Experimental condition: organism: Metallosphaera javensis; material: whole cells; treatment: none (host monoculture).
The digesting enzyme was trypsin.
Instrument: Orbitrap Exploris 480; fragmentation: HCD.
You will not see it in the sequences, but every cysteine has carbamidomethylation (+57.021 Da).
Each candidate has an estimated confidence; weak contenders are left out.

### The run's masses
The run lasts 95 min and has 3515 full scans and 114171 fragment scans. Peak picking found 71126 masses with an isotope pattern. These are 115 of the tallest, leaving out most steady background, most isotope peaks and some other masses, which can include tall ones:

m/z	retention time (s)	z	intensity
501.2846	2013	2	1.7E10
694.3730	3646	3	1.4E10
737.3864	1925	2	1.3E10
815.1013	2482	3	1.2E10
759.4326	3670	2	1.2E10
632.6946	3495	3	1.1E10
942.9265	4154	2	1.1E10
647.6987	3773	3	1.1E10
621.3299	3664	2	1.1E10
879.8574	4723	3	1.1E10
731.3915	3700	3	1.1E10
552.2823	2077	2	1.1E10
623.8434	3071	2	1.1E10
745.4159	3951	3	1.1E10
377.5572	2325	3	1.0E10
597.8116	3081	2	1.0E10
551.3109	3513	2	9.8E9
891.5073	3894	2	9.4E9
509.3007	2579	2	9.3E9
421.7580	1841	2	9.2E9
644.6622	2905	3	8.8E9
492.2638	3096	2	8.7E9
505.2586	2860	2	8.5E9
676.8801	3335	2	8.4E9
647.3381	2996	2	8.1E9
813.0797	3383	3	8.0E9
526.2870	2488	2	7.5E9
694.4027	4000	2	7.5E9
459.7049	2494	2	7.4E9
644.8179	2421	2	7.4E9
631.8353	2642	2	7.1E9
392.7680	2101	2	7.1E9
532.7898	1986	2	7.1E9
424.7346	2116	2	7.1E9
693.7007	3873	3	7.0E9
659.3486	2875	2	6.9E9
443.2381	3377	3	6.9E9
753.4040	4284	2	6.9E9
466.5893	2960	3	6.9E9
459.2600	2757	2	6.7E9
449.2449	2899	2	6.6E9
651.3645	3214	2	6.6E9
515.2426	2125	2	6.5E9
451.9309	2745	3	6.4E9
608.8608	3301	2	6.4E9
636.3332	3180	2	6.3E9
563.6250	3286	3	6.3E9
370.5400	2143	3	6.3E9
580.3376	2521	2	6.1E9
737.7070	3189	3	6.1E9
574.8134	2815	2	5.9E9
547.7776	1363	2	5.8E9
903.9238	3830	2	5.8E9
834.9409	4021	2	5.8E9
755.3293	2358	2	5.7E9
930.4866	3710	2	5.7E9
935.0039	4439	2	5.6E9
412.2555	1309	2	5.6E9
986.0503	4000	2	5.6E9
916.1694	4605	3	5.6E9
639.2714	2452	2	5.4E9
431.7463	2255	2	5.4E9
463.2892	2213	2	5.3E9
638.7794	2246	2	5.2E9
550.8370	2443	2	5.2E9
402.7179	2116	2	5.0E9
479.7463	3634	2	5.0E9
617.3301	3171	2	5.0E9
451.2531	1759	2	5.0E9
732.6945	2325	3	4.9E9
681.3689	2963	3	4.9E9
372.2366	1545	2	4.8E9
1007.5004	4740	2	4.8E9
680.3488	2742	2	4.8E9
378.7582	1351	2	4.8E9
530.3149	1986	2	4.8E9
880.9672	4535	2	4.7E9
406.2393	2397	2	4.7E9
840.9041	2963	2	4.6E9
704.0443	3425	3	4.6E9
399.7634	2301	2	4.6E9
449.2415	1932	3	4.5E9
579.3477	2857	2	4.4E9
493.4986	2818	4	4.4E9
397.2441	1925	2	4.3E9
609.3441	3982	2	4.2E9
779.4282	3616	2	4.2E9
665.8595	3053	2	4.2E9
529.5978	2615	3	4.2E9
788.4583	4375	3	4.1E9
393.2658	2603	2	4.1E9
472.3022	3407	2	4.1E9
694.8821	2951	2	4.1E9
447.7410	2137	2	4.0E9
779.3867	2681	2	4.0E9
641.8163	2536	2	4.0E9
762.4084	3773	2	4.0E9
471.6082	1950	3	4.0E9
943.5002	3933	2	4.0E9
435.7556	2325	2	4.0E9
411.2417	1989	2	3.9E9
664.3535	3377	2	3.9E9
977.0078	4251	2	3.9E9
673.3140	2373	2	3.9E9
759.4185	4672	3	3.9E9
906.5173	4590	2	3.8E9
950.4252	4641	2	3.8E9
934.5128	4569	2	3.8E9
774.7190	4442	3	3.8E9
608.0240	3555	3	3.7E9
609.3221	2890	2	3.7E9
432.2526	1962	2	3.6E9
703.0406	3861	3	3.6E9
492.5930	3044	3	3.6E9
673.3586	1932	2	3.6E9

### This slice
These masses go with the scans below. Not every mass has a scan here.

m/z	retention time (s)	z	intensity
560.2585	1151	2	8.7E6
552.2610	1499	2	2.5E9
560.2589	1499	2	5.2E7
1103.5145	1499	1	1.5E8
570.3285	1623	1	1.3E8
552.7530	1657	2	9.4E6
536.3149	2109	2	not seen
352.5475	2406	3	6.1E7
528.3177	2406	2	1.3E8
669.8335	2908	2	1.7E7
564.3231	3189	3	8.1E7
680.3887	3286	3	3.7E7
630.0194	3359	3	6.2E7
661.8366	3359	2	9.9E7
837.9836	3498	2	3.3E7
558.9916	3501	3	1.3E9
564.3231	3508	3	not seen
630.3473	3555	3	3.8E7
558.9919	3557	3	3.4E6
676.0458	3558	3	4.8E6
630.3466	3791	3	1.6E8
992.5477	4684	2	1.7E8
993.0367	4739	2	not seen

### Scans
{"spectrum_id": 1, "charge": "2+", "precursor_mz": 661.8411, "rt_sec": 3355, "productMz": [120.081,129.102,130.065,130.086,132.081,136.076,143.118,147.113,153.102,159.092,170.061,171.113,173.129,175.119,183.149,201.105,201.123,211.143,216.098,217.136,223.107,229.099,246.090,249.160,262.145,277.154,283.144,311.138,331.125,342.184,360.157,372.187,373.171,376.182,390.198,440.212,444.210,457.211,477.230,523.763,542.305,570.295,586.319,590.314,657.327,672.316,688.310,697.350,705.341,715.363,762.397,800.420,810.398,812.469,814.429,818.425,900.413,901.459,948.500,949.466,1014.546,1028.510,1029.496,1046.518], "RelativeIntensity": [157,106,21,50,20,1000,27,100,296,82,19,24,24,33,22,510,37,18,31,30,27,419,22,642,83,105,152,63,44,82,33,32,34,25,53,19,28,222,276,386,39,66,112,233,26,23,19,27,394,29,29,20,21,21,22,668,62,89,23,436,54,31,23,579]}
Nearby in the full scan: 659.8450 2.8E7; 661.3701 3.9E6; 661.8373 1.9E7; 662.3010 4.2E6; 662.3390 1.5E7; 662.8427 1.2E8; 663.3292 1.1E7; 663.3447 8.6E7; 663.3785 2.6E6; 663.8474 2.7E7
Candidates, best first:
- YLPMIDISQDK: very likely, 90%
Annotation: {"y1-H2O": 129.102, "y1-NH3": 130.086, "Imm-Y": 136.076, "y1": 147.113, "IS-CO internal": 173.129, "LP-CO internal": 183.149, "PM-CO internal": 201.105, "IS internal": 201.123, "LP internal": 211.143, "SQ internal": 216.098, "PM internal": 229.099, "a2": 249.160, "b2": 277.154, "SQD internal": 331.125, "LPM internal": 342.184, "MID internal": 360.157, "y3-H2O": 372.187, "y3-NH3": 373.171, "y3": 390.198, "DISQ internal": 444.210, "PMID internal": 457.211, "y4": 477.230, "y9(2+)": 523.763, "PMIDI internal": 570.295, "y5": 590.314, "PMIDIS internal": 657.327, "y6-NH3": 688.310, "y6": 705.341, "y7-H2O": 800.420, "y7": 818.425, "y8": 949.466, "y9-H2O": 1028.510, "y9-NH3": 1029.496, "y9": 1046.518}

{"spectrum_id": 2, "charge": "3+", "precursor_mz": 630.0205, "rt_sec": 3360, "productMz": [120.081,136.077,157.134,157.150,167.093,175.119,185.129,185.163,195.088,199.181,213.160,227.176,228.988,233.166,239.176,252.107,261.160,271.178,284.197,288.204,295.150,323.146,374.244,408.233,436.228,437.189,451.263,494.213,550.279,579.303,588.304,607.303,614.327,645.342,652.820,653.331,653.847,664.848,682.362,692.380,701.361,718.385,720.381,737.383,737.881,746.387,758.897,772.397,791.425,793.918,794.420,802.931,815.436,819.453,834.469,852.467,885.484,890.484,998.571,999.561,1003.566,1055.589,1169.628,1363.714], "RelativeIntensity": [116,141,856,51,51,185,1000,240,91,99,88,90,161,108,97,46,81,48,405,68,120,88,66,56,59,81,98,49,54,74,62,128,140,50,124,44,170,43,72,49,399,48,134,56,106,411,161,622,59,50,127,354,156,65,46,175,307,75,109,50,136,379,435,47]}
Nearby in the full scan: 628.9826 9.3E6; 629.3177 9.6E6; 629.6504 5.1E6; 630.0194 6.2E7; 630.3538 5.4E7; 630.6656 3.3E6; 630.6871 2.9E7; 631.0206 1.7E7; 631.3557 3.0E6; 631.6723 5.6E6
Candidates, best first:
- ALVIGAGHNGLIASYYLR: near certain, 99%
Annotation: {"Imm-Y": 136.077, "a2": 157.134, "GH-CO internal": 167.093, "y1": 175.119, "b2": 185.129, "LV-CO internal": 185.163, "GH internal": 195.088, "LI-CO internal": 199.181, "LV internal": 213.160, "LI internal": 227.176, "HN internal": 252.107, "y2-NH3": 271.178, "b3": 284.197, "y2": 288.204, "GAGH internal": 323.146, "b9-H2O(2+)": 408.233, "y3": 451.263, "y4": 614.327, "y11-NH3(2+)": 645.342, "y11(2+)": 653.847, "y12(2+)": 682.362, "y5": 701.361, "y14-H2O(2+)": 737.383, "y14-NH3(2+)": 737.881, "y14(2+)": 746.387, "y6": 772.397, "y15-H2O(2+)": 793.918, "y15-NH3(2+)": 794.420, "y15(2+)": 802.931, "y16(2+)": 852.467, "y7": 885.484, "b10": 890.484, "y8": 998.571, "b11": 1003.566, "y9": 1055.589, "y10": 1169.628, "y12": 1363.714}

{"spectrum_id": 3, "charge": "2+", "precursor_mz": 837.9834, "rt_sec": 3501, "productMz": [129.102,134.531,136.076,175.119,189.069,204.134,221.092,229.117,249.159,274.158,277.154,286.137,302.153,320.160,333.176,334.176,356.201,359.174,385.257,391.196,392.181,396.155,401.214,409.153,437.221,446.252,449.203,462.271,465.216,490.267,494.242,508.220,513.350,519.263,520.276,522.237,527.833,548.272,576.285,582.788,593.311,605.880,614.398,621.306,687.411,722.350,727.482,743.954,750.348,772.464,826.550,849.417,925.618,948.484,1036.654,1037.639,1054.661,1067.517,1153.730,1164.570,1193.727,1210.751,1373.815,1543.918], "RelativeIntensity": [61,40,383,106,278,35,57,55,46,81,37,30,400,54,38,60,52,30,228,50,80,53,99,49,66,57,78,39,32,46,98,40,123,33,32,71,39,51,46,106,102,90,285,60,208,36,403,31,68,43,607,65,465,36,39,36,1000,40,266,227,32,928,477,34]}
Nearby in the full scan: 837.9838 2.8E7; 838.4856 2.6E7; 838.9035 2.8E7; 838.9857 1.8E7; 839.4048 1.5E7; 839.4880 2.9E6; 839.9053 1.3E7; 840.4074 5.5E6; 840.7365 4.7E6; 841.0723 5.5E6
Candidates, best first:
- MGIYGVEVVITKPLR: near certain, 99%
Annotation: {"Imm-Y": 136.076, "y1": 175.119, "b2": 189.069, "YG internal": 221.092, "VE internal": 229.117, "IY-CO internal": 249.159, "a3": 274.158, "IY internal": 277.154, "GVE internal": 286.137, "b3": 302.153, "YGV internal": 320.160, "GIY internal": 334.176, "y3": 385.257, "GIYG internal": 391.196, "a4": 437.221, "YGVE internal": 449.203, "b4": 465.216, "a5": 494.242, "y4": 513.350, "b5": 522.237, "y9(2+)": 527.833, "a6": 593.311, "y11(2+)": 605.880, "y5": 614.398, "b6": 621.306, "y12(2+)": 687.411, "a7": 722.350, "y6": 727.482, "y13(2+)": 743.954, "b7": 750.348, "y14(2+)": 772.464, "y7": 826.550, "b8": 849.417, "y8": 925.618, "b9": 948.484, "y9-H2O": 1036.654, "y9-NH3": 1037.639, "y9": 1054.661, "y10": 1153.730, "y11-NH3": 1193.727, "y11": 1210.751, "y12": 1373.815, "y14": 1543.918}

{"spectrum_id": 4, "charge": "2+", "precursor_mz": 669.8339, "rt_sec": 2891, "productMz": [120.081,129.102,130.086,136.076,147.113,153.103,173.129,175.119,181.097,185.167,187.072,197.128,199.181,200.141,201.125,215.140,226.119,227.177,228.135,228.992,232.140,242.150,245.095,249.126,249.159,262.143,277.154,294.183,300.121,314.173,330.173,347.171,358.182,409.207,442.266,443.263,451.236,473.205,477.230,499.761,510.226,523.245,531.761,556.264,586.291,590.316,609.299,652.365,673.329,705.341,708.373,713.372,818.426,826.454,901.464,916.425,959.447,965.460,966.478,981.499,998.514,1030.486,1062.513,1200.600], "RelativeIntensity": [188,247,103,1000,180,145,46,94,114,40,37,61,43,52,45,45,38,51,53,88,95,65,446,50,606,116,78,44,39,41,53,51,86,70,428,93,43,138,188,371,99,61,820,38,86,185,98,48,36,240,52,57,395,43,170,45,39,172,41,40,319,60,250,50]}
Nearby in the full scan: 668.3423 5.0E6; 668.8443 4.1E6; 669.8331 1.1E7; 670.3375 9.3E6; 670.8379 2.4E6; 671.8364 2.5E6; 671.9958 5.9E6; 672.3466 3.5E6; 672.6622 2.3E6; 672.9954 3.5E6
Relative to scan 1, the neutral mass is about 15.99 Da heavier. Recurring here: that scan's b2, y1, y4, y5, y6 and y7. Moved by the same mass, divided by the ion's charge: that scan's y8 to 965.460, y9 to 1062.513, y9(2+) to 531.761.
Candidates, best first:
- YLPM(+15.99)IDISQDK: near certain, 99%
Annotation: {"y1-H2O": 129.102, "y1-NH3": 130.086, "Imm-Y": 136.076, "y1": 147.113, "IS-CO internal": 173.129, "IS internal": 201.125, "PM(+15.99) internal": 245.095, "a2": 249.159, "y2": 262.143, "b2": 277.154, "LPM(+15.99) internal": 358.182, "PM(+15.99)ID internal": 473.205, "y4": 477.230, "y9-CH4SO(2+)": 499.761, "y9-NH3(2+)": 523.245, "y9(2+)": 531.761, "PM(+15.99)IDI internal": 586.291, "y5": 590.316, "y6": 705.341, "y7": 818.426, "y8-CH4SO": 901.464, "y8": 965.460, "y9-CH4SO": 998.514, "y9": 1062.513}

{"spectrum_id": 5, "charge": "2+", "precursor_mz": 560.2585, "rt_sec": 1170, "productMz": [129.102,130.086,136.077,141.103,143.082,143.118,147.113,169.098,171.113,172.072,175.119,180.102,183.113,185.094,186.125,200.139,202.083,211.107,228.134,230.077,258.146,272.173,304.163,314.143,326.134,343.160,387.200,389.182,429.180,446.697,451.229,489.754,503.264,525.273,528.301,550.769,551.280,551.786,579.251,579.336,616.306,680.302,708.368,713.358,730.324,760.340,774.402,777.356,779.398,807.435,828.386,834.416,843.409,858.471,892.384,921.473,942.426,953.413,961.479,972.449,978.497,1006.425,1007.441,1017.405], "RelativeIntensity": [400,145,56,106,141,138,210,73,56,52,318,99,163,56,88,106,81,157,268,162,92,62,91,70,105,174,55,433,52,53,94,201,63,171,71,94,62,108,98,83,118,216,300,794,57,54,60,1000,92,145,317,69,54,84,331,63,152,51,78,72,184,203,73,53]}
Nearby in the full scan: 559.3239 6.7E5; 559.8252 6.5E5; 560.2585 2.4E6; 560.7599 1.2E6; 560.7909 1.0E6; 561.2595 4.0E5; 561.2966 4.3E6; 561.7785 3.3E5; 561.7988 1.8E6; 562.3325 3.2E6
Candidates, best first:
- INDPTQM(+15.99)ER: near certain, 99%
Annotation: {"y1": 175.119, "a2": 200.139, "b2-NH3": 211.107, "b2": 228.134, "y2": 304.163, "b3-NH3": 326.134, "b3": 343.160, "y3-CH4SO": 387.200, "y6(2+)": 389.182, "y7(2+)": 446.697, "y4": 579.251, "y5-CH4SO": 616.306, "y5": 680.302, "y6-CH4SO": 713.358, "y6": 777.356, "y7-CH4SO": 828.386, "y7": 892.384, "y8-CH4SO": 942.426, "y8": 1006.425}

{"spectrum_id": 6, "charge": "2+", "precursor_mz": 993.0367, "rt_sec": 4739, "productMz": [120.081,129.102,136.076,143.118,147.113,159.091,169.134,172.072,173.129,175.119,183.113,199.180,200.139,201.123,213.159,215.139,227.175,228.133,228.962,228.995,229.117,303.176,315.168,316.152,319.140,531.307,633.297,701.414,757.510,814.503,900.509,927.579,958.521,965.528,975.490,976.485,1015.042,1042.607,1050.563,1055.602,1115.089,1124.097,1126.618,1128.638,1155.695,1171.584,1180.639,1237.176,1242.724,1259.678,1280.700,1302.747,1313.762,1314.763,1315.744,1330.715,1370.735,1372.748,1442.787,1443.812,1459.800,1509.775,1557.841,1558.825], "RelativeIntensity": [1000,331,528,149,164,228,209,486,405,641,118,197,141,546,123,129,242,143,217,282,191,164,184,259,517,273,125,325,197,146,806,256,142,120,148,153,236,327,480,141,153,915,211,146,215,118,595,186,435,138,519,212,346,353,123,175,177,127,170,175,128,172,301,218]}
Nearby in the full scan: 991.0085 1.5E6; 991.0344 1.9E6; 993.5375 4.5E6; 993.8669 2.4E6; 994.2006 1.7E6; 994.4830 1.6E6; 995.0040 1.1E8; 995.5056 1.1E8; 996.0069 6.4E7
Candidates, best first:
- SLNLN(+0.98)EASLDLLGIWVAR: very likely, 85%
- SLN(+0.98)LNEASLDLLGIWVAR: long shot, 10%
Annotation for the first candidate: {"Imm-W": 159.091, "a2": 173.129, "y1": 175.119, "b2-H2O": 183.113, "b2": 201.123, "b3": 315.168, "SLD internal": 316.152, "y4": 531.307, "y6": 701.414, "y7": 814.503, "y8": 927.579, "y9": 1042.607, "y10": 1155.695, "b11": 1171.584, "y11": 1242.724, "y12": 1313.762, "y12 isotope": 1314.763, "y13": 1442.787, "y14": 1557.841}

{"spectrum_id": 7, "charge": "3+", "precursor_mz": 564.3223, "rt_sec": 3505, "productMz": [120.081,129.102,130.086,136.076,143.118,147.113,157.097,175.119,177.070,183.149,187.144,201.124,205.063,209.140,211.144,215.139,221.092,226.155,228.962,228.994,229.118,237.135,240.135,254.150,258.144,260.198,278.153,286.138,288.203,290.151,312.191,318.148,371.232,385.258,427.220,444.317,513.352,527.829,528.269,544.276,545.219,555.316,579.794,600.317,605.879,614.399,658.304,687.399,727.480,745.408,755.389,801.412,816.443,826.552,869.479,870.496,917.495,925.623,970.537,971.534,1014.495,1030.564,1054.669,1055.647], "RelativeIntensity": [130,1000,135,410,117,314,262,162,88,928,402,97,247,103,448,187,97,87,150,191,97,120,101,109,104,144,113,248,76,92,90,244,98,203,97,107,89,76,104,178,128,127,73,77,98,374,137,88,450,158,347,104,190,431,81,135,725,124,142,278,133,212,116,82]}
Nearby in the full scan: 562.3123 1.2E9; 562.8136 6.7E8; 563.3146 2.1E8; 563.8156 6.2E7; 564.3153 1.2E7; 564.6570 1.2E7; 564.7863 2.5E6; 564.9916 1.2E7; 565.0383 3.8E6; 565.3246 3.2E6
Against scan 3, this peptide measures about 15.99 Da heavier. The peaks in common include scan 3's y5, y6, y7, y8, y9, y9(2+), y11(2+) and y12(2+). Shifted by that mass: that scan's b2 to 205.063, b3 to 318.148.
Candidates, best first:
- M(+15.99)GIYGVEVVITKPLR: near certain, 99%
Annotation: {"Imm-Y": 136.076, "y1": 175.119, "a2": 177.070, "b2": 205.063, "b3-CH4SO": 254.150, "GVE internal": 286.138, "y2": 288.203, "a3": 290.151, "b3": 318.148, "y3": 385.258, "y4": 513.352, "y9(2+)": 527.829, "y11(2+)": 605.879, "y5": 614.399, "y12(2+)": 687.399, "y6": 727.480, "b8-CH4SO": 801.412, "y7": 826.552, "y8": 925.623, "y9": 1054.669}

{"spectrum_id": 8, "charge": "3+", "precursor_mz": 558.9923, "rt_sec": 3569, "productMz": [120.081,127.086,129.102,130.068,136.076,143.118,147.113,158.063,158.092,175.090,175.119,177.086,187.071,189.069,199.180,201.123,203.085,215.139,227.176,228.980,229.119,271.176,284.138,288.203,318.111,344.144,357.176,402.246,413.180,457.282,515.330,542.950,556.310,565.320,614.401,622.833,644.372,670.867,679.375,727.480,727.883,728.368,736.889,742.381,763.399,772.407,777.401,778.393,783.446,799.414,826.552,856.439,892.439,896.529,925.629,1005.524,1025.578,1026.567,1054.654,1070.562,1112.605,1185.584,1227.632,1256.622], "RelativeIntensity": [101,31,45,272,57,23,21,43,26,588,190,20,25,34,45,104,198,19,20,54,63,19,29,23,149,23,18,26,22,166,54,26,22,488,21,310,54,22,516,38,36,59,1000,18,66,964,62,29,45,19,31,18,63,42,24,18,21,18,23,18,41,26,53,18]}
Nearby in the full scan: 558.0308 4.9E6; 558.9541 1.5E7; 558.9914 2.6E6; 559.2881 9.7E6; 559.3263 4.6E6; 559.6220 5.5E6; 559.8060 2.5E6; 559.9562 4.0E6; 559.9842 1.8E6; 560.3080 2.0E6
The same neutral mass as scan 3, in a different charge state. Shared peaks include that scan's b2, y1, y5, y6, y7, y8 and y9.
Candidates, best first:
- MGIYGVEVVITKPLR: very likely, 90%
Annotation: {"Imm-Y": 136.076, "y1-NH3": 158.092, "y1": 175.119, "b2": 189.069, "y2-NH3": 271.176, "b3-H2O": 284.138, "y2": 288.203, "y5": 614.401, "y6": 727.480, "y7": 826.552, "y8": 925.629, "y9": 1054.654}

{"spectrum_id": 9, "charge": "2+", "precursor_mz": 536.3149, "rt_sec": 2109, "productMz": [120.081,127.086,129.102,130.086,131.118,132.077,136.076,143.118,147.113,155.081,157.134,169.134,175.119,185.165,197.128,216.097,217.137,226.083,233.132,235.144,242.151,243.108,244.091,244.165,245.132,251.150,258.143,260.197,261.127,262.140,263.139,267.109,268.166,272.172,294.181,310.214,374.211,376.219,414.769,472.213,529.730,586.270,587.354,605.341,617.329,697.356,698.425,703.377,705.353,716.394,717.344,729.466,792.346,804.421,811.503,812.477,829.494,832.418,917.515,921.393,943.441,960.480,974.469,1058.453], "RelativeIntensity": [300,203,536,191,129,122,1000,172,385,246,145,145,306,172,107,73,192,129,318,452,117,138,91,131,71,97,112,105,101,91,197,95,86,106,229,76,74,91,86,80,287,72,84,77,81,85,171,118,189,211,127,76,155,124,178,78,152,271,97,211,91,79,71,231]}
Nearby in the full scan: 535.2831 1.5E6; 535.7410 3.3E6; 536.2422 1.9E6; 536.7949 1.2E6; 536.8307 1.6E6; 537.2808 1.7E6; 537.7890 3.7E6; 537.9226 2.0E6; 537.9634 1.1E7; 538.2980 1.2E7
Candidates, best first:
- M(+15.99)LISLTHLK: very likely, 90%
Annotation: {"y1-H2O": 129.102, "y1-NH3": 130.086, "y1": 147.113, "b2-CH4SO": 197.128, "a2": 233.132, "y2": 260.197, "b2": 261.127, "b3-CH4SO": 310.214, "b3": 374.211, "y6": 698.425, "y7": 811.503}

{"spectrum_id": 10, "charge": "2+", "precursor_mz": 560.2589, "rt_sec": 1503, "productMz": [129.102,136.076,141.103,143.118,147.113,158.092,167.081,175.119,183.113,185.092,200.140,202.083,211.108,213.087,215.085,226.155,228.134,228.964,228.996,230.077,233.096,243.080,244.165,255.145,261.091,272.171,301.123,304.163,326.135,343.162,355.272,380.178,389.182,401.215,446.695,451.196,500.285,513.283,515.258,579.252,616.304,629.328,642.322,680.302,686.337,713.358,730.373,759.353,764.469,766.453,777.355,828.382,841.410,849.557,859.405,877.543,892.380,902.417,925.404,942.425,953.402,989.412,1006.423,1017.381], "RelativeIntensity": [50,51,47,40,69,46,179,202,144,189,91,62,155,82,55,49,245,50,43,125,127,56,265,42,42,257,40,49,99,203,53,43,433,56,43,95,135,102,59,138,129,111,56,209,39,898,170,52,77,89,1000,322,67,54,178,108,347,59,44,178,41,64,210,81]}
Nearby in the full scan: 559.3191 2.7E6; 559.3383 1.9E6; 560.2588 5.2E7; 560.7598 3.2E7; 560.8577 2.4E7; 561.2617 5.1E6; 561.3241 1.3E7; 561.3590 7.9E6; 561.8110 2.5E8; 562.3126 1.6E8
The same precursor as scan 5, but 6 min later. Shared peaks include that scan's y2, y4, y5, y6, y6(2+), y7, y7(2+) and y8.
Candidates, best first:
- INDPTQM(+15.99)ER: near certain, 99%
Annotation: {"y1-NH3": 158.092, "y1": 175.119, "DP-CO internal": 185.092, "a2": 200.140, "ND-CO internal": 202.083, "b2-NH3": 211.108, "DP internal": 213.087, "b2": 228.134, "ND internal": 230.077, "y2": 304.163, "b3-NH3": 326.135, "b3": 343.162, "y6-H2O(2+)": 380.178, "y6(2+)": 389.182, "y7(2+)": 446.695, "y3": 451.196, "y4-CH4SO": 515.258, "y4": 579.252, "y5-CH4SO": 616.304, "y5": 680.302, "y6-CH4SO": 713.358, "y6-H2O": 759.353, "y6": 777.355, "y7-CH4SO": 828.382, "y7": 892.380, "y8-CH4SO": 942.425, "y8-NH3": 989.412, "y8": 1006.423}

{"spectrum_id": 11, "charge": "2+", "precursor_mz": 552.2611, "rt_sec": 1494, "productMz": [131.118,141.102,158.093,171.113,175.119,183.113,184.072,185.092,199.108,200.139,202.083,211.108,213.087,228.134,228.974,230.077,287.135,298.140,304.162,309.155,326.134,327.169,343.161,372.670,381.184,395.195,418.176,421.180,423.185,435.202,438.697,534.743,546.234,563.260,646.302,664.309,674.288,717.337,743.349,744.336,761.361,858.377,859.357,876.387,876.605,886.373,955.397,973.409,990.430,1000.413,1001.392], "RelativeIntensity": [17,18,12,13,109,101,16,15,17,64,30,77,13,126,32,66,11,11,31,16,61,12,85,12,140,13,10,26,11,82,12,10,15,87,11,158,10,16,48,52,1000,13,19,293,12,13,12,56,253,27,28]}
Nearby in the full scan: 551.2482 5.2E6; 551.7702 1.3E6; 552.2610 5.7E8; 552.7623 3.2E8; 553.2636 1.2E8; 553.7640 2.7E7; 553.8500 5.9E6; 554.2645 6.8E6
Against scan 5, this peptide measures about 15.99 Da lighter. Shared peaks include that scan's b2, b3, y1 and y2. Moved by the same mass, divided by the ion's charge: scan 5's y4 to 563.260, y5 to 664.309, y6 to 761.361, y6(2+) to 381.184, y7 to 876.387.
Candidates, best first:
- INDPTQMER: near certain, 99%
Annotation: {"y1-NH3": 158.093, "PT-CO internal": 171.113, "y1": 175.119, "DP-CO internal": 185.092, "PT internal": 199.108, "a2": 200.139, "ND-CO internal": 202.083, "b2-NH3": 211.108, "DP internal": 213.087, "b2": 228.134, "ND internal": 230.077, "y2-NH3": 287.135, "y2": 304.162, "b3-NH3": 326.134, "b3": 343.161, "y6-NH3(2+)": 372.670, "y6(2+)": 381.184, "y3-NH3": 418.176, "b4-NH3": 423.185, "y3": 435.202, "y7(2+)": 438.697, "y4-NH3": 546.234, "y4": 563.260, "y5-H2O": 646.302, "y5": 664.309, "y6-H2O": 743.349, "y6-NH3": 744.336, "y6": 761.361, "y7-H2O": 858.377, "y7-NH3": 859.357, "y7": 876.387, "y8-NH3": 973.409, "y8": 990.430}

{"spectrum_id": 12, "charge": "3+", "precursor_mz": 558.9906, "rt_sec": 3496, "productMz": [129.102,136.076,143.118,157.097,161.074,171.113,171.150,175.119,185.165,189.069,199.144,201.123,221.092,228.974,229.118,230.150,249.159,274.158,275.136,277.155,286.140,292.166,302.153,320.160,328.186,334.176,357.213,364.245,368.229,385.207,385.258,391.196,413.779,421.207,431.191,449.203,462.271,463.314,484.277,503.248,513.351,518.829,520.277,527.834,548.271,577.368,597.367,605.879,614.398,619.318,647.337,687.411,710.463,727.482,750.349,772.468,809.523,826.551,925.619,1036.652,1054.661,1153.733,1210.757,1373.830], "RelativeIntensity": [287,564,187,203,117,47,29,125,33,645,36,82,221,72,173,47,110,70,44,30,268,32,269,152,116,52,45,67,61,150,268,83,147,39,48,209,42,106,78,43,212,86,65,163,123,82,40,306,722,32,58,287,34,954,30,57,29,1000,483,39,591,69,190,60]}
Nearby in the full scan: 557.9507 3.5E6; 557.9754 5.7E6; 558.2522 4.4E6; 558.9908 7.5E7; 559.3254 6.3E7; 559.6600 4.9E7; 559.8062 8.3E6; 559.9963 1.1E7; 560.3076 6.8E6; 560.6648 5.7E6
The same neutral mass as scan 3, at another charge and at about the same time. The peaks in common include that scan's y8, y9, y9(2+), y10, y11, y11(2+), y12(2+) and y14(2+).
Candidates, best first:
- MGIYGVEVVITKPLR: near certain, 99%
Annotation: {"GV-CO internal": 129.102, "Imm-Y": 136.076, "GI-CO internal": 143.118, "GV internal": 157.097, "a2": 161.074, "GI internal": 171.113, "VV-CO internal": 171.150, "y1": 175.119, "b2": 189.069, "VV internal": 199.144, "VE-CO internal": 201.123, "YG internal": 221.092, "VE internal": 229.118, "TK internal": 230.150, "IY-CO internal": 249.159, "a3": 274.158, "IY internal": 277.155, "GVE internal": 286.140, "b3": 302.153, "YGV internal": 320.160, "VEV internal": 328.186, "GIY internal": 334.176, "y6(2+)": 364.245, "y3-NH3": 368.229, "GVEV internal": 385.207, "y3": 385.258, "GIYG internal": 391.196, "y7(2+)": 413.779, "YGVE internal": 449.203, "y8(2+)": 463.314, "y4": 513.351, "y9-H2O(2+)": 518.829, "y9(2+)": 527.834, "y10(2+)": 577.368, "y5-NH3": 597.367, "y11(2+)": 605.879, "y5": 614.398, "y12(2+)": 687.411, "y6": 727.482, "b7": 750.349, "y14(2+)": 772.468, "y7-NH3": 809.523, "y7": 826.551, "y8": 925.619, "y9-H2O": 1036.652, "y9": 1054.661, "y10": 1153.733, "y11": 1210.757}

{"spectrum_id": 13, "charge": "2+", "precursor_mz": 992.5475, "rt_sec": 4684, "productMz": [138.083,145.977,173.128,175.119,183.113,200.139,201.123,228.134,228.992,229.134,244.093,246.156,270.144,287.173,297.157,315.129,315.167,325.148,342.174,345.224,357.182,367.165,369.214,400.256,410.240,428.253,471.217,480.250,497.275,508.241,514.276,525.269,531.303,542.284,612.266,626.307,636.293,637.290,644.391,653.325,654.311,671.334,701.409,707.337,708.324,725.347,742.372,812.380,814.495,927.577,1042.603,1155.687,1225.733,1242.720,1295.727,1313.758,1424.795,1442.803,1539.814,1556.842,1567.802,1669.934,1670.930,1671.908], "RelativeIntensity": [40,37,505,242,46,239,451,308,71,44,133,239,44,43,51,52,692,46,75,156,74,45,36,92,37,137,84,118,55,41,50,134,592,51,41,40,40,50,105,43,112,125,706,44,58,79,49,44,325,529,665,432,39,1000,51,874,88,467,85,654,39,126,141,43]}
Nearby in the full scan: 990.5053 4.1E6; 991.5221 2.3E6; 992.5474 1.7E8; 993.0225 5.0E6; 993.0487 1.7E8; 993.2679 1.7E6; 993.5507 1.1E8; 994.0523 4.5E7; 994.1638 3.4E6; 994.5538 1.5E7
Compared with scan 6, the neutral mass is about 0.98 Da lighter. The peaks in common include that scan's y6, y7, y8, y9, y10, y11, y12 and y13. Moved by the same mass: that scan's y14 to 1556.842.
Candidates, best first:
- SLNLNEASLDLLGIWVAR: near certain, 99%
Annotation: {"a2": 173.128, "y1": 175.119, "b2-H2O": 183.113, "LN-CO internal": 200.139, "b2": 201.123, "LN internal": 228.134, "NE internal": 244.093, "y2": 246.156, "a3": 287.173, "b3-H2O": 297.157, "NEA internal": 315.129, "b3": 315.167, "NLN internal": 342.174, "y3": 345.224, "a4": 400.256, "b4-H2O": 410.240, "b4": 428.253, "NLNE internal": 471.217, "y4-NH3": 514.276, "b5-NH3": 525.269, "y4": 531.303, "y5": 644.391, "b6-H2O": 653.325, "b6-NH3": 654.311, "b6": 671.334, "y6": 701.409, "b7-NH3": 725.347, "b7": 742.372, "b8-NH3": 812.380, "y7": 814.495, "y8": 927.577, "y9": 1042.603, "y10": 1155.687, "y11": 1242.720, "y12": 1313.758, "y13-H2O": 1424.795, "y13": 1442.803, "y14-NH3": 1539.814, "y14": 1556.842, "y15": 1669.934, "y15 isotope": 1670.930}

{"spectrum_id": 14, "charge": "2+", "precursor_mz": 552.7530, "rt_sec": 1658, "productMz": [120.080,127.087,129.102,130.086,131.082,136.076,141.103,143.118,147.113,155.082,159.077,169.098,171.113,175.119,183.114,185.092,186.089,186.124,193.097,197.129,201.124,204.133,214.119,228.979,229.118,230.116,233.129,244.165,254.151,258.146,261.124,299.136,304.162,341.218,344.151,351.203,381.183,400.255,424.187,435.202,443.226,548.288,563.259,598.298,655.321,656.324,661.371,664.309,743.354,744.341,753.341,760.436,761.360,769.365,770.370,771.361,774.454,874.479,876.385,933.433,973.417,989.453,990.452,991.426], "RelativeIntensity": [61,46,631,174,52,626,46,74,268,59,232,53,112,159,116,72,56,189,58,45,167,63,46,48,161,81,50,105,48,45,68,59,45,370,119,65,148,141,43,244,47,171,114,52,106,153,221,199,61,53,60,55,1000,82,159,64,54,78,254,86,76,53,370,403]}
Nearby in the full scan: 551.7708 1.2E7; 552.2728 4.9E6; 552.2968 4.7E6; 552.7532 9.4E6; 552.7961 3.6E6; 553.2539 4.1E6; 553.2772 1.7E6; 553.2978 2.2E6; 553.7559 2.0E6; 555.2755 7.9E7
Compared with scan 11, the neutral mass is about 0.98 Da heavier. Recurring here: that scan's y1, y2, y3, y4, y5, y6, y6(2+) and y7. Shifted by that mass: scan 11's b2 to 229.118, b3 to 344.151, y8 to 991.426.
Candidates, best first:
- IN(+0.98)DPTQMER: near certain, 99%
Annotation: {"y1": 175.119, "a2": 201.124, "b2": 229.118, "y2": 304.162, "b3": 344.151, "y6(2+)": 381.183, "y3": 435.202, "y4": 563.259, "y5": 664.309, "y6-H2O": 743.354, "y6-NH3": 744.341, "y6": 761.360, "y7": 876.385, "y8-H2O": 973.417, "y8": 991.426}

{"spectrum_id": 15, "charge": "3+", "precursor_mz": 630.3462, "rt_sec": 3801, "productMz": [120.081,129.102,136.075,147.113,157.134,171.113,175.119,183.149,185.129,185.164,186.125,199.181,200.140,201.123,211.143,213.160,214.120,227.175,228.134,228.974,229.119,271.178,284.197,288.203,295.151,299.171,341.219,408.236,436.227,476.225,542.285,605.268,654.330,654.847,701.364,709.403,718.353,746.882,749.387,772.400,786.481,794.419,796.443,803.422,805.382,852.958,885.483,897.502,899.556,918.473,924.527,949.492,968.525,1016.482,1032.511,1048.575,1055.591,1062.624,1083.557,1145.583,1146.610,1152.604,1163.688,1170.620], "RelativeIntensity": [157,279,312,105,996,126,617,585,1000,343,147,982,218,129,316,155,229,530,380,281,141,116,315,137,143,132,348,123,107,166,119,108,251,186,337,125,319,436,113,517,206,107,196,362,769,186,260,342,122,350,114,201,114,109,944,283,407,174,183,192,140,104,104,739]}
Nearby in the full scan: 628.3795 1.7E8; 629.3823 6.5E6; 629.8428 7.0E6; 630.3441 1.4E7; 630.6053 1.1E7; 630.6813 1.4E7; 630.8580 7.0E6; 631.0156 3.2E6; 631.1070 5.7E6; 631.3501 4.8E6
Compared with scan 2, this peptide measures about 0.98 Da heavier. Recurring here: scan 2's b2, b3, y1, y2, y5, y6, y7 and y9. Moved by the same mass, divided by the ion's charge: that scan's y10 to 1170.620, y14(2+) to 746.882, y15(2+) to 803.422, y16(2+) to 852.958.
Candidates, best first:
- ALVIGAGHN(+0.98)GLIASYYLR: near certain, 99%
Annotation: {"Imm-Y": 136.075, "a2": 157.134, "y1": 175.119, "b2": 185.129, "y2-NH3": 271.178, "b3": 284.197, "y2": 288.203, "IGAG internal": 299.171, "VIGA internal": 341.219, "y5": 701.364, "y14(2+)": 746.882, "y6": 772.400, "y15-H2O(2+)": 794.419, "y15(2+)": 803.422, "y16(2+)": 852.958, "y7": 885.483, "y9": 1055.591, "y10-H2O": 1152.604, "y10": 1170.620}

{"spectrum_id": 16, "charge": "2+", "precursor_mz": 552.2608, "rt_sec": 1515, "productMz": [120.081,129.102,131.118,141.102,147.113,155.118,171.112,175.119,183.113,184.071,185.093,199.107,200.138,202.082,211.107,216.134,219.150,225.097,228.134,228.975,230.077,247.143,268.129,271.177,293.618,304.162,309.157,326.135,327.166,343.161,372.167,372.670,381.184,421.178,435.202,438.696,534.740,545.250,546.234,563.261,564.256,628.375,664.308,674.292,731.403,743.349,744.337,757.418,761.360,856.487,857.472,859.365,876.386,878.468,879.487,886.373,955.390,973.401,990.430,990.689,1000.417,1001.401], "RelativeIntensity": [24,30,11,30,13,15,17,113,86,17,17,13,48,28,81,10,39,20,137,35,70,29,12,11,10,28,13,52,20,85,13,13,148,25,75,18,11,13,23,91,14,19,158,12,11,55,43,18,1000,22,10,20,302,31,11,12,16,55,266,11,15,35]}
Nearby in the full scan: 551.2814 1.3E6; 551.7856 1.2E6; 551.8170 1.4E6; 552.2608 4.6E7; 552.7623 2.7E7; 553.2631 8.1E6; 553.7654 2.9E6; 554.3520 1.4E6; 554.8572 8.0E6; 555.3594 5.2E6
The same precursor as scan 11 and at about the same time. Recurring here: that scan's y3, y4, y5, y6, y6(2+), y7, y7(2+) and y8.
Candidates, best first:
- INDPTQMER: near certain, 99%
Annotation: {"PT-CO internal": 171.112, "y1": 175.119, "PT internal": 199.107, "a2": 200.138, "ND-CO internal": 202.082, "b2-NH3": 211.107, "b2": 228.134, "ND internal": 230.077, "y2": 304.162, "PTQ-H2O internal": 309.157, "b3-NH3": 326.135, "PTQ internal": 327.166, "b3": 343.161, "y6-NH3(2+)": 372.670, "y6(2+)": 381.184, "y3": 435.202, "y7(2+)": 438.696, "y4-H2O": 545.250, "y4-NH3": 546.234, "y4": 563.261, "y5": 664.308, "y6-H2O": 743.349, "y6-NH3": 744.337, "y6": 761.360, "y7-NH3": 859.365, "y7": 876.386, "y8-NH3": 973.401, "y8": 990.430}

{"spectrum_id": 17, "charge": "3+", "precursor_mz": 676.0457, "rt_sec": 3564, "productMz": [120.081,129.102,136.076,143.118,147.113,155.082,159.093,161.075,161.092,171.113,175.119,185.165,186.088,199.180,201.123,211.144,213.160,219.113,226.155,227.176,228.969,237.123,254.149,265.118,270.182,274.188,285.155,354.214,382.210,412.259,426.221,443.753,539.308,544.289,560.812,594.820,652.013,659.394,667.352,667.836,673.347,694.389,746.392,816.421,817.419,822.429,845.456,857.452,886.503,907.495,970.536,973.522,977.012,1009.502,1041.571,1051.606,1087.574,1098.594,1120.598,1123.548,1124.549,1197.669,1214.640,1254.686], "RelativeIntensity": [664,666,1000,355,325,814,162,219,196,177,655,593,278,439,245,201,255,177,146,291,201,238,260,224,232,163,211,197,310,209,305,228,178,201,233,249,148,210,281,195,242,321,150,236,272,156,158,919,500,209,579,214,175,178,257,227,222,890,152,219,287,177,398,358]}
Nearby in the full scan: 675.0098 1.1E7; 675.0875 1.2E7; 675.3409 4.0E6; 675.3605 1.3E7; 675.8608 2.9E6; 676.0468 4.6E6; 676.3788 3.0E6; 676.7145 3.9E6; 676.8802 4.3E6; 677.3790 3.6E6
Candidates, best first:
- VLGLVDSKPGPN(+0.98)GGYLPTLK: toss-up, 40%
Annotation: {"y1-H2O": 129.102, "Imm-Y": 136.076, "y1": 147.113, "a2": 185.165, "b2": 213.160, "b3": 270.182, "y16(2+)": 822.429, "y18(2+)": 907.495, "y12": 1214.640}

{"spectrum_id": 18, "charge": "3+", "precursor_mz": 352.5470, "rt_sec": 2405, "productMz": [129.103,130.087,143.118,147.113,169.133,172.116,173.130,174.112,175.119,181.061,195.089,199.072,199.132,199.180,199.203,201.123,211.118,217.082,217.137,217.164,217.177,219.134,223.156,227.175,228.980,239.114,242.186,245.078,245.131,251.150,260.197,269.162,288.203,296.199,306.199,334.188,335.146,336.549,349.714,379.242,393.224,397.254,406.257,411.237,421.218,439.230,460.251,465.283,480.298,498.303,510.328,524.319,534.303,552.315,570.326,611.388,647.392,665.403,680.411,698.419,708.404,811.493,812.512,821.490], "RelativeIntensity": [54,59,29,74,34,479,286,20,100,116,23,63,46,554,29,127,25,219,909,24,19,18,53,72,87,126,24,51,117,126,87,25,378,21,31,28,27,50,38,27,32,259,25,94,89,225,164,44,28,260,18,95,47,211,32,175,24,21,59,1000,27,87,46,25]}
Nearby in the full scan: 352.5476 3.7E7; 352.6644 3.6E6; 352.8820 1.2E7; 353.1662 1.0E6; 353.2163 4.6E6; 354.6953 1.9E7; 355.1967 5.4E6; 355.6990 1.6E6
Against scan 9, this peptide measures about 16.00 Da lighter. Recurring here: that scan's y1, y2, y6 and y7. Moved by the same mass: scan 9's b2 to 245.131.
Candidates, best first:
- MLISLTHLK: near certain, 99%
Annotation: {"y1-H2O": 129.103, "y1-NH3": 130.087, "y1": 147.113, "IS-CO internal": 173.130, "y3(2+)": 199.132, "LI-CO internal": 199.180, "IS internal": 201.123, "TH-CO internal": 211.118, "a2": 217.137, "HL-CO internal": 223.156, "LI internal": 227.175, "TH internal": 239.114, "y2-H2O": 242.186, "b2": 245.131, "HL internal": 251.150, "y2": 260.197, "y5(2+)": 306.199, "y6(2+)": 349.714, "y3-H2O": 379.242, "y3": 397.254, "y7(2+)": 406.257, "SLTH internal": 439.230, "LTHL internal": 465.283, "y4-H2O": 480.298, "y4": 498.303, "y5": 611.388, "y6-H2O": 680.411, "y6": 698.419, "y7": 811.493}

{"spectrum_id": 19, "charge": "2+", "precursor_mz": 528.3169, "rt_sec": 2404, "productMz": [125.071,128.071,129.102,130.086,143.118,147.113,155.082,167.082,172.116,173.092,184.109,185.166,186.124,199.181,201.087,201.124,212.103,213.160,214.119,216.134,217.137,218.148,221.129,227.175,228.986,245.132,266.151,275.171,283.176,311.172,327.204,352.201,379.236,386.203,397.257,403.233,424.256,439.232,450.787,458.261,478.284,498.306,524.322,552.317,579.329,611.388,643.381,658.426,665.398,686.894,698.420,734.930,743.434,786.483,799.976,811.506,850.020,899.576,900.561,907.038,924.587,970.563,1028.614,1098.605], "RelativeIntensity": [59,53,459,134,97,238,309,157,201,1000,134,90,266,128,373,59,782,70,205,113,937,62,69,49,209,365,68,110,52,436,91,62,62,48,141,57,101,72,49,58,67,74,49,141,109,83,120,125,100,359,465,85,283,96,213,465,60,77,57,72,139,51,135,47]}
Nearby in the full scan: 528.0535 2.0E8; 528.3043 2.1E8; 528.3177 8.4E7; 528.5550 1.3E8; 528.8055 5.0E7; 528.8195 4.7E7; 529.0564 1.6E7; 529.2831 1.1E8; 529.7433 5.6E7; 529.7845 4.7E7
Same neutral mass as scan 18, at another charge and at about the same time. The peaks in common include scan 18's b2, y1, y3, y4, y5, y6 and y7.
Candidates, best first:
- MLISLTHLK: near certain, 99%
Annotation: {"y1-H2O": 129.102, "y1-NH3": 130.086, "y1": 147.113, "a2": 217.137, "b2": 245.132, "LTH internal": 352.201, "y3": 397.257, "SLTH internal": 439.232, "y4": 498.306, "y5": 611.388, "y6": 698.420, "y7": 811.506, "y8": 924.587}

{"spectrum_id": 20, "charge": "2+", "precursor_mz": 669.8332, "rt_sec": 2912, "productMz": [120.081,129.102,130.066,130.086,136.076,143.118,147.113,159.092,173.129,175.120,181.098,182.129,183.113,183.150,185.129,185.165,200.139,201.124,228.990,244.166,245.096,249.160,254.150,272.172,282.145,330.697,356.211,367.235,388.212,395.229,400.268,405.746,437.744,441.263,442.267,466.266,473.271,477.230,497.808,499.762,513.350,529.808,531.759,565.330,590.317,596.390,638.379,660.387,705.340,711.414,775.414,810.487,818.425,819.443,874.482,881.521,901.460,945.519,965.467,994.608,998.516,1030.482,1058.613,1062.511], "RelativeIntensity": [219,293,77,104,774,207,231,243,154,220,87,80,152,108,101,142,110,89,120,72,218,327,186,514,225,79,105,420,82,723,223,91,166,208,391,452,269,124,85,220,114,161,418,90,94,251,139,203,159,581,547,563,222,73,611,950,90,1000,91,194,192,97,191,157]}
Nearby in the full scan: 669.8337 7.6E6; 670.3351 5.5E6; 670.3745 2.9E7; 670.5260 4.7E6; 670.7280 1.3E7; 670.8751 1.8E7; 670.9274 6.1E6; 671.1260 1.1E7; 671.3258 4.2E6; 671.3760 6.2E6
Same precursor as scan 4 and at about the same time. Recurring here: that scan's y1, y4, y5, y6, y7, y8, y9 and y9(2+).
Candidates, best first:
- YLPM(+15.99)IDISQDK: near certain, 99%
Annotation: {"y1-H2O": 129.102, "y1-NH3": 130.086, "Imm-Y": 136.076, "y1": 147.113, "a2": 249.160, "y4": 477.230, "y9-CH4SO(2+)": 499.762, "y9(2+)": 531.759, "y5": 590.317, "y6": 705.340, "y7": 818.425, "y8-CH4SO": 901.460, "y8": 965.467, "y9-CH4SO": 998.516, "y9": 1062.511}

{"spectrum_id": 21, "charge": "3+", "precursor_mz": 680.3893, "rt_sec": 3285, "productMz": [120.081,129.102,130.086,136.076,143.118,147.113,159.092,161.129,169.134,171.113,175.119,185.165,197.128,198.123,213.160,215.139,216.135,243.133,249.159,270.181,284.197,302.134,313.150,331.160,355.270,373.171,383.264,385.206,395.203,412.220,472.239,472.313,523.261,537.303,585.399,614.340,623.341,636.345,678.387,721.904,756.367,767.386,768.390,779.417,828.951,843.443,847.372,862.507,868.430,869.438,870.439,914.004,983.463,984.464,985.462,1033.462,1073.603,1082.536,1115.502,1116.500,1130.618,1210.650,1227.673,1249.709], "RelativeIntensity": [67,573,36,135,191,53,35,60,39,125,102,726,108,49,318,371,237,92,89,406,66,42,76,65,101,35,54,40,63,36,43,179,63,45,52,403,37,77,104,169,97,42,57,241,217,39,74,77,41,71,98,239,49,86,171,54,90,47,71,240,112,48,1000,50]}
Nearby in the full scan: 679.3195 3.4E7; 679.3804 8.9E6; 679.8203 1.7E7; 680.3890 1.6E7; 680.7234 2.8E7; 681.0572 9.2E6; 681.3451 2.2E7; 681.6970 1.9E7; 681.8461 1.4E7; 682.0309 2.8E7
Candidates, best first: unidentified

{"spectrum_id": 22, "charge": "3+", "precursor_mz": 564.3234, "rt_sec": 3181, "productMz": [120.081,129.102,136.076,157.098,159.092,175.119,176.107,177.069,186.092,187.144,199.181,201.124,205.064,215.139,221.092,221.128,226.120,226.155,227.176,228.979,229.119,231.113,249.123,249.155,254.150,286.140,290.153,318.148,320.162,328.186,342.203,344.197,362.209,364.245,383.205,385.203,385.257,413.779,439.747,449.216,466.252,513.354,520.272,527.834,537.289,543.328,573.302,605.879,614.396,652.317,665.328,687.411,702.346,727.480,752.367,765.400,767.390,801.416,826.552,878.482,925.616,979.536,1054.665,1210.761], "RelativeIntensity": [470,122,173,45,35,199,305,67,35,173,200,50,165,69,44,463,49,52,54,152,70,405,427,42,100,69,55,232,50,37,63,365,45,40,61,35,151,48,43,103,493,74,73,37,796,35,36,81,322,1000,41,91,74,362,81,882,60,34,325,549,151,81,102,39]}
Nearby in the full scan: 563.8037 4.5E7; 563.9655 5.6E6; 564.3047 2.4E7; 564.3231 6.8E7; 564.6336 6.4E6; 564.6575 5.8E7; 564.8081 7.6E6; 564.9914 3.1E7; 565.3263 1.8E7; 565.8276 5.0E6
The same precursor as scan 7, but 5 min earlier. The peaks in common include that scan's y5, y6, y7, y8, y9, y9(2+), y11(2+) and y12(2+).
Candidates, best first:
- M(+15.99)GIYGVEVVITKPLR: near certain, 99%
Annotation: {"Imm-Y": 136.076, "y1": 175.119, "a2": 177.069, "b2": 205.064, "b3-CH4SO": 254.150, "GVE internal": 286.140, "a3": 290.153, "b3": 318.148, "YGV internal": 320.162, "VEV internal": 328.186, "y6(2+)": 364.245, "y3": 385.257, "y7(2+)": 413.779, "y4": 513.354, "y9(2+)": 527.834, "b6-CH4SO": 573.302, "y11(2+)": 605.879, "y5": 614.396, "y12(2+)": 687.411, "b7-CH4SO": 702.346, "y6": 727.480, "b8-CH4SO": 801.416, "y7": 826.552, "y8": 925.616, "y9": 1054.665, "y11": 1210.761}

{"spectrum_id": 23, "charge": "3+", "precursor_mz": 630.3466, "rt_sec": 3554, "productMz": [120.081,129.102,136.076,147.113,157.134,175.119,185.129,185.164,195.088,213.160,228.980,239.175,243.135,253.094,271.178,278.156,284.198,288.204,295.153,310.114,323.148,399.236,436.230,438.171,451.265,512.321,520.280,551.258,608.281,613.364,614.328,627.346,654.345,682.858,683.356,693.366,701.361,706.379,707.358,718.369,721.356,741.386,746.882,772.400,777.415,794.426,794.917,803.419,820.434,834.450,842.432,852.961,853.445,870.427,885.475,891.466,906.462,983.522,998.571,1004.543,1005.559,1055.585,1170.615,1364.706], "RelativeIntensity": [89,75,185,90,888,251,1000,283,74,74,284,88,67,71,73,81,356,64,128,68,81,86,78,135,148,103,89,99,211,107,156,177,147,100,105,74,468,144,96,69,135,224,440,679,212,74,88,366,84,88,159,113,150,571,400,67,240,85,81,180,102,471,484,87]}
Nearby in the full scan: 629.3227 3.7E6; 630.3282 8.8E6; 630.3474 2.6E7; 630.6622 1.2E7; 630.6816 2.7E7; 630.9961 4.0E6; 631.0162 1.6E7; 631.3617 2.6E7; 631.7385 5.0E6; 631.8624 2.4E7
Same precursor as scan 15, but 4 min earlier. Recurring here: that scan's y5, y6, y7, y9, y10, y14(2+), y15(2+) and y16(2+).
Candidates, best first:
- ALVIGAGHN(+0.98)GLIASYYLR: near certain, 99%
Annotation: {"Imm-Y": 136.076, "a2": 157.134, "y1": 175.119, "b2": 185.129, "LV-CO internal": 185.164, "GH internal": 195.088, "LV internal": 213.160, "HN(+0.98) internal": 253.094, "y2-NH3": 271.178, "b3": 284.198, "y2": 288.204, "GHN(+0.98) internal": 310.114, "GAGH internal": 323.148, "y3": 451.265, "y4": 614.328, "y11(2+)": 654.345, "y12(2+)": 682.858, "y5-H2O": 683.356, "y5": 701.361, "y13(2+)": 718.369, "y14(2+)": 746.882, "y6": 772.400, "y15-H2O(2+)": 794.426, "y15-NH3(2+)": 794.917, "y15(2+)": 803.419, "b9": 834.450, "y16(2+)": 852.961, "y7": 885.475, "b10": 891.466, "y8": 998.571, "b11": 1004.543, "y9": 1055.585, "y10": 1170.615, "y12": 1364.706}

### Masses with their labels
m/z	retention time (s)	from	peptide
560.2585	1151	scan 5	INDPTQM(+15.99)ER
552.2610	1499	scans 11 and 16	INDPTQMER
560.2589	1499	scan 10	INDPTQM(+15.99)ER
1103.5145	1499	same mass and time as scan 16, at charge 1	INDPTQMER
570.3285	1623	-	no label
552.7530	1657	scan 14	IN(+0.98)DPTQMER
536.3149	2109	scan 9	M(+15.99)LISLTHLK
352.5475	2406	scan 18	MLISLTHLK
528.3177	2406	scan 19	MLISLTHLK
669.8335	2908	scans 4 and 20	YLPM(+15.99)IDISQDK
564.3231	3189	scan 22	M(+15.99)GIYGVEVVITKPLR
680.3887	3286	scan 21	no label
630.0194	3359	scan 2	ALVIGAGHNGLIASYYLR
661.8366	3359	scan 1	YLPMIDISQDK
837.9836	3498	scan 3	MGIYGVEVVITKPLR
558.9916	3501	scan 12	MGIYGVEVVITKPLR
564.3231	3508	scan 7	M(+15.99)GIYGVEVVITKPLR
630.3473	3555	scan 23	ALVIGAGHN(+0.98)GLIASYYLR
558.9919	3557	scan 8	MGIYGVEVVITKPLR
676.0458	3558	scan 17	VLGLVDSKPGPN(+0.98)GGYLPTLK (only a guess)
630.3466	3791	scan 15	ALVIGAGHN(+0.98)GLIASYYLR
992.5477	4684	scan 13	SLNLNEASLDLLGIWVAR
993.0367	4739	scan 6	SLNLN(+0.98)EASLDLLGIWVAR (site uncertain)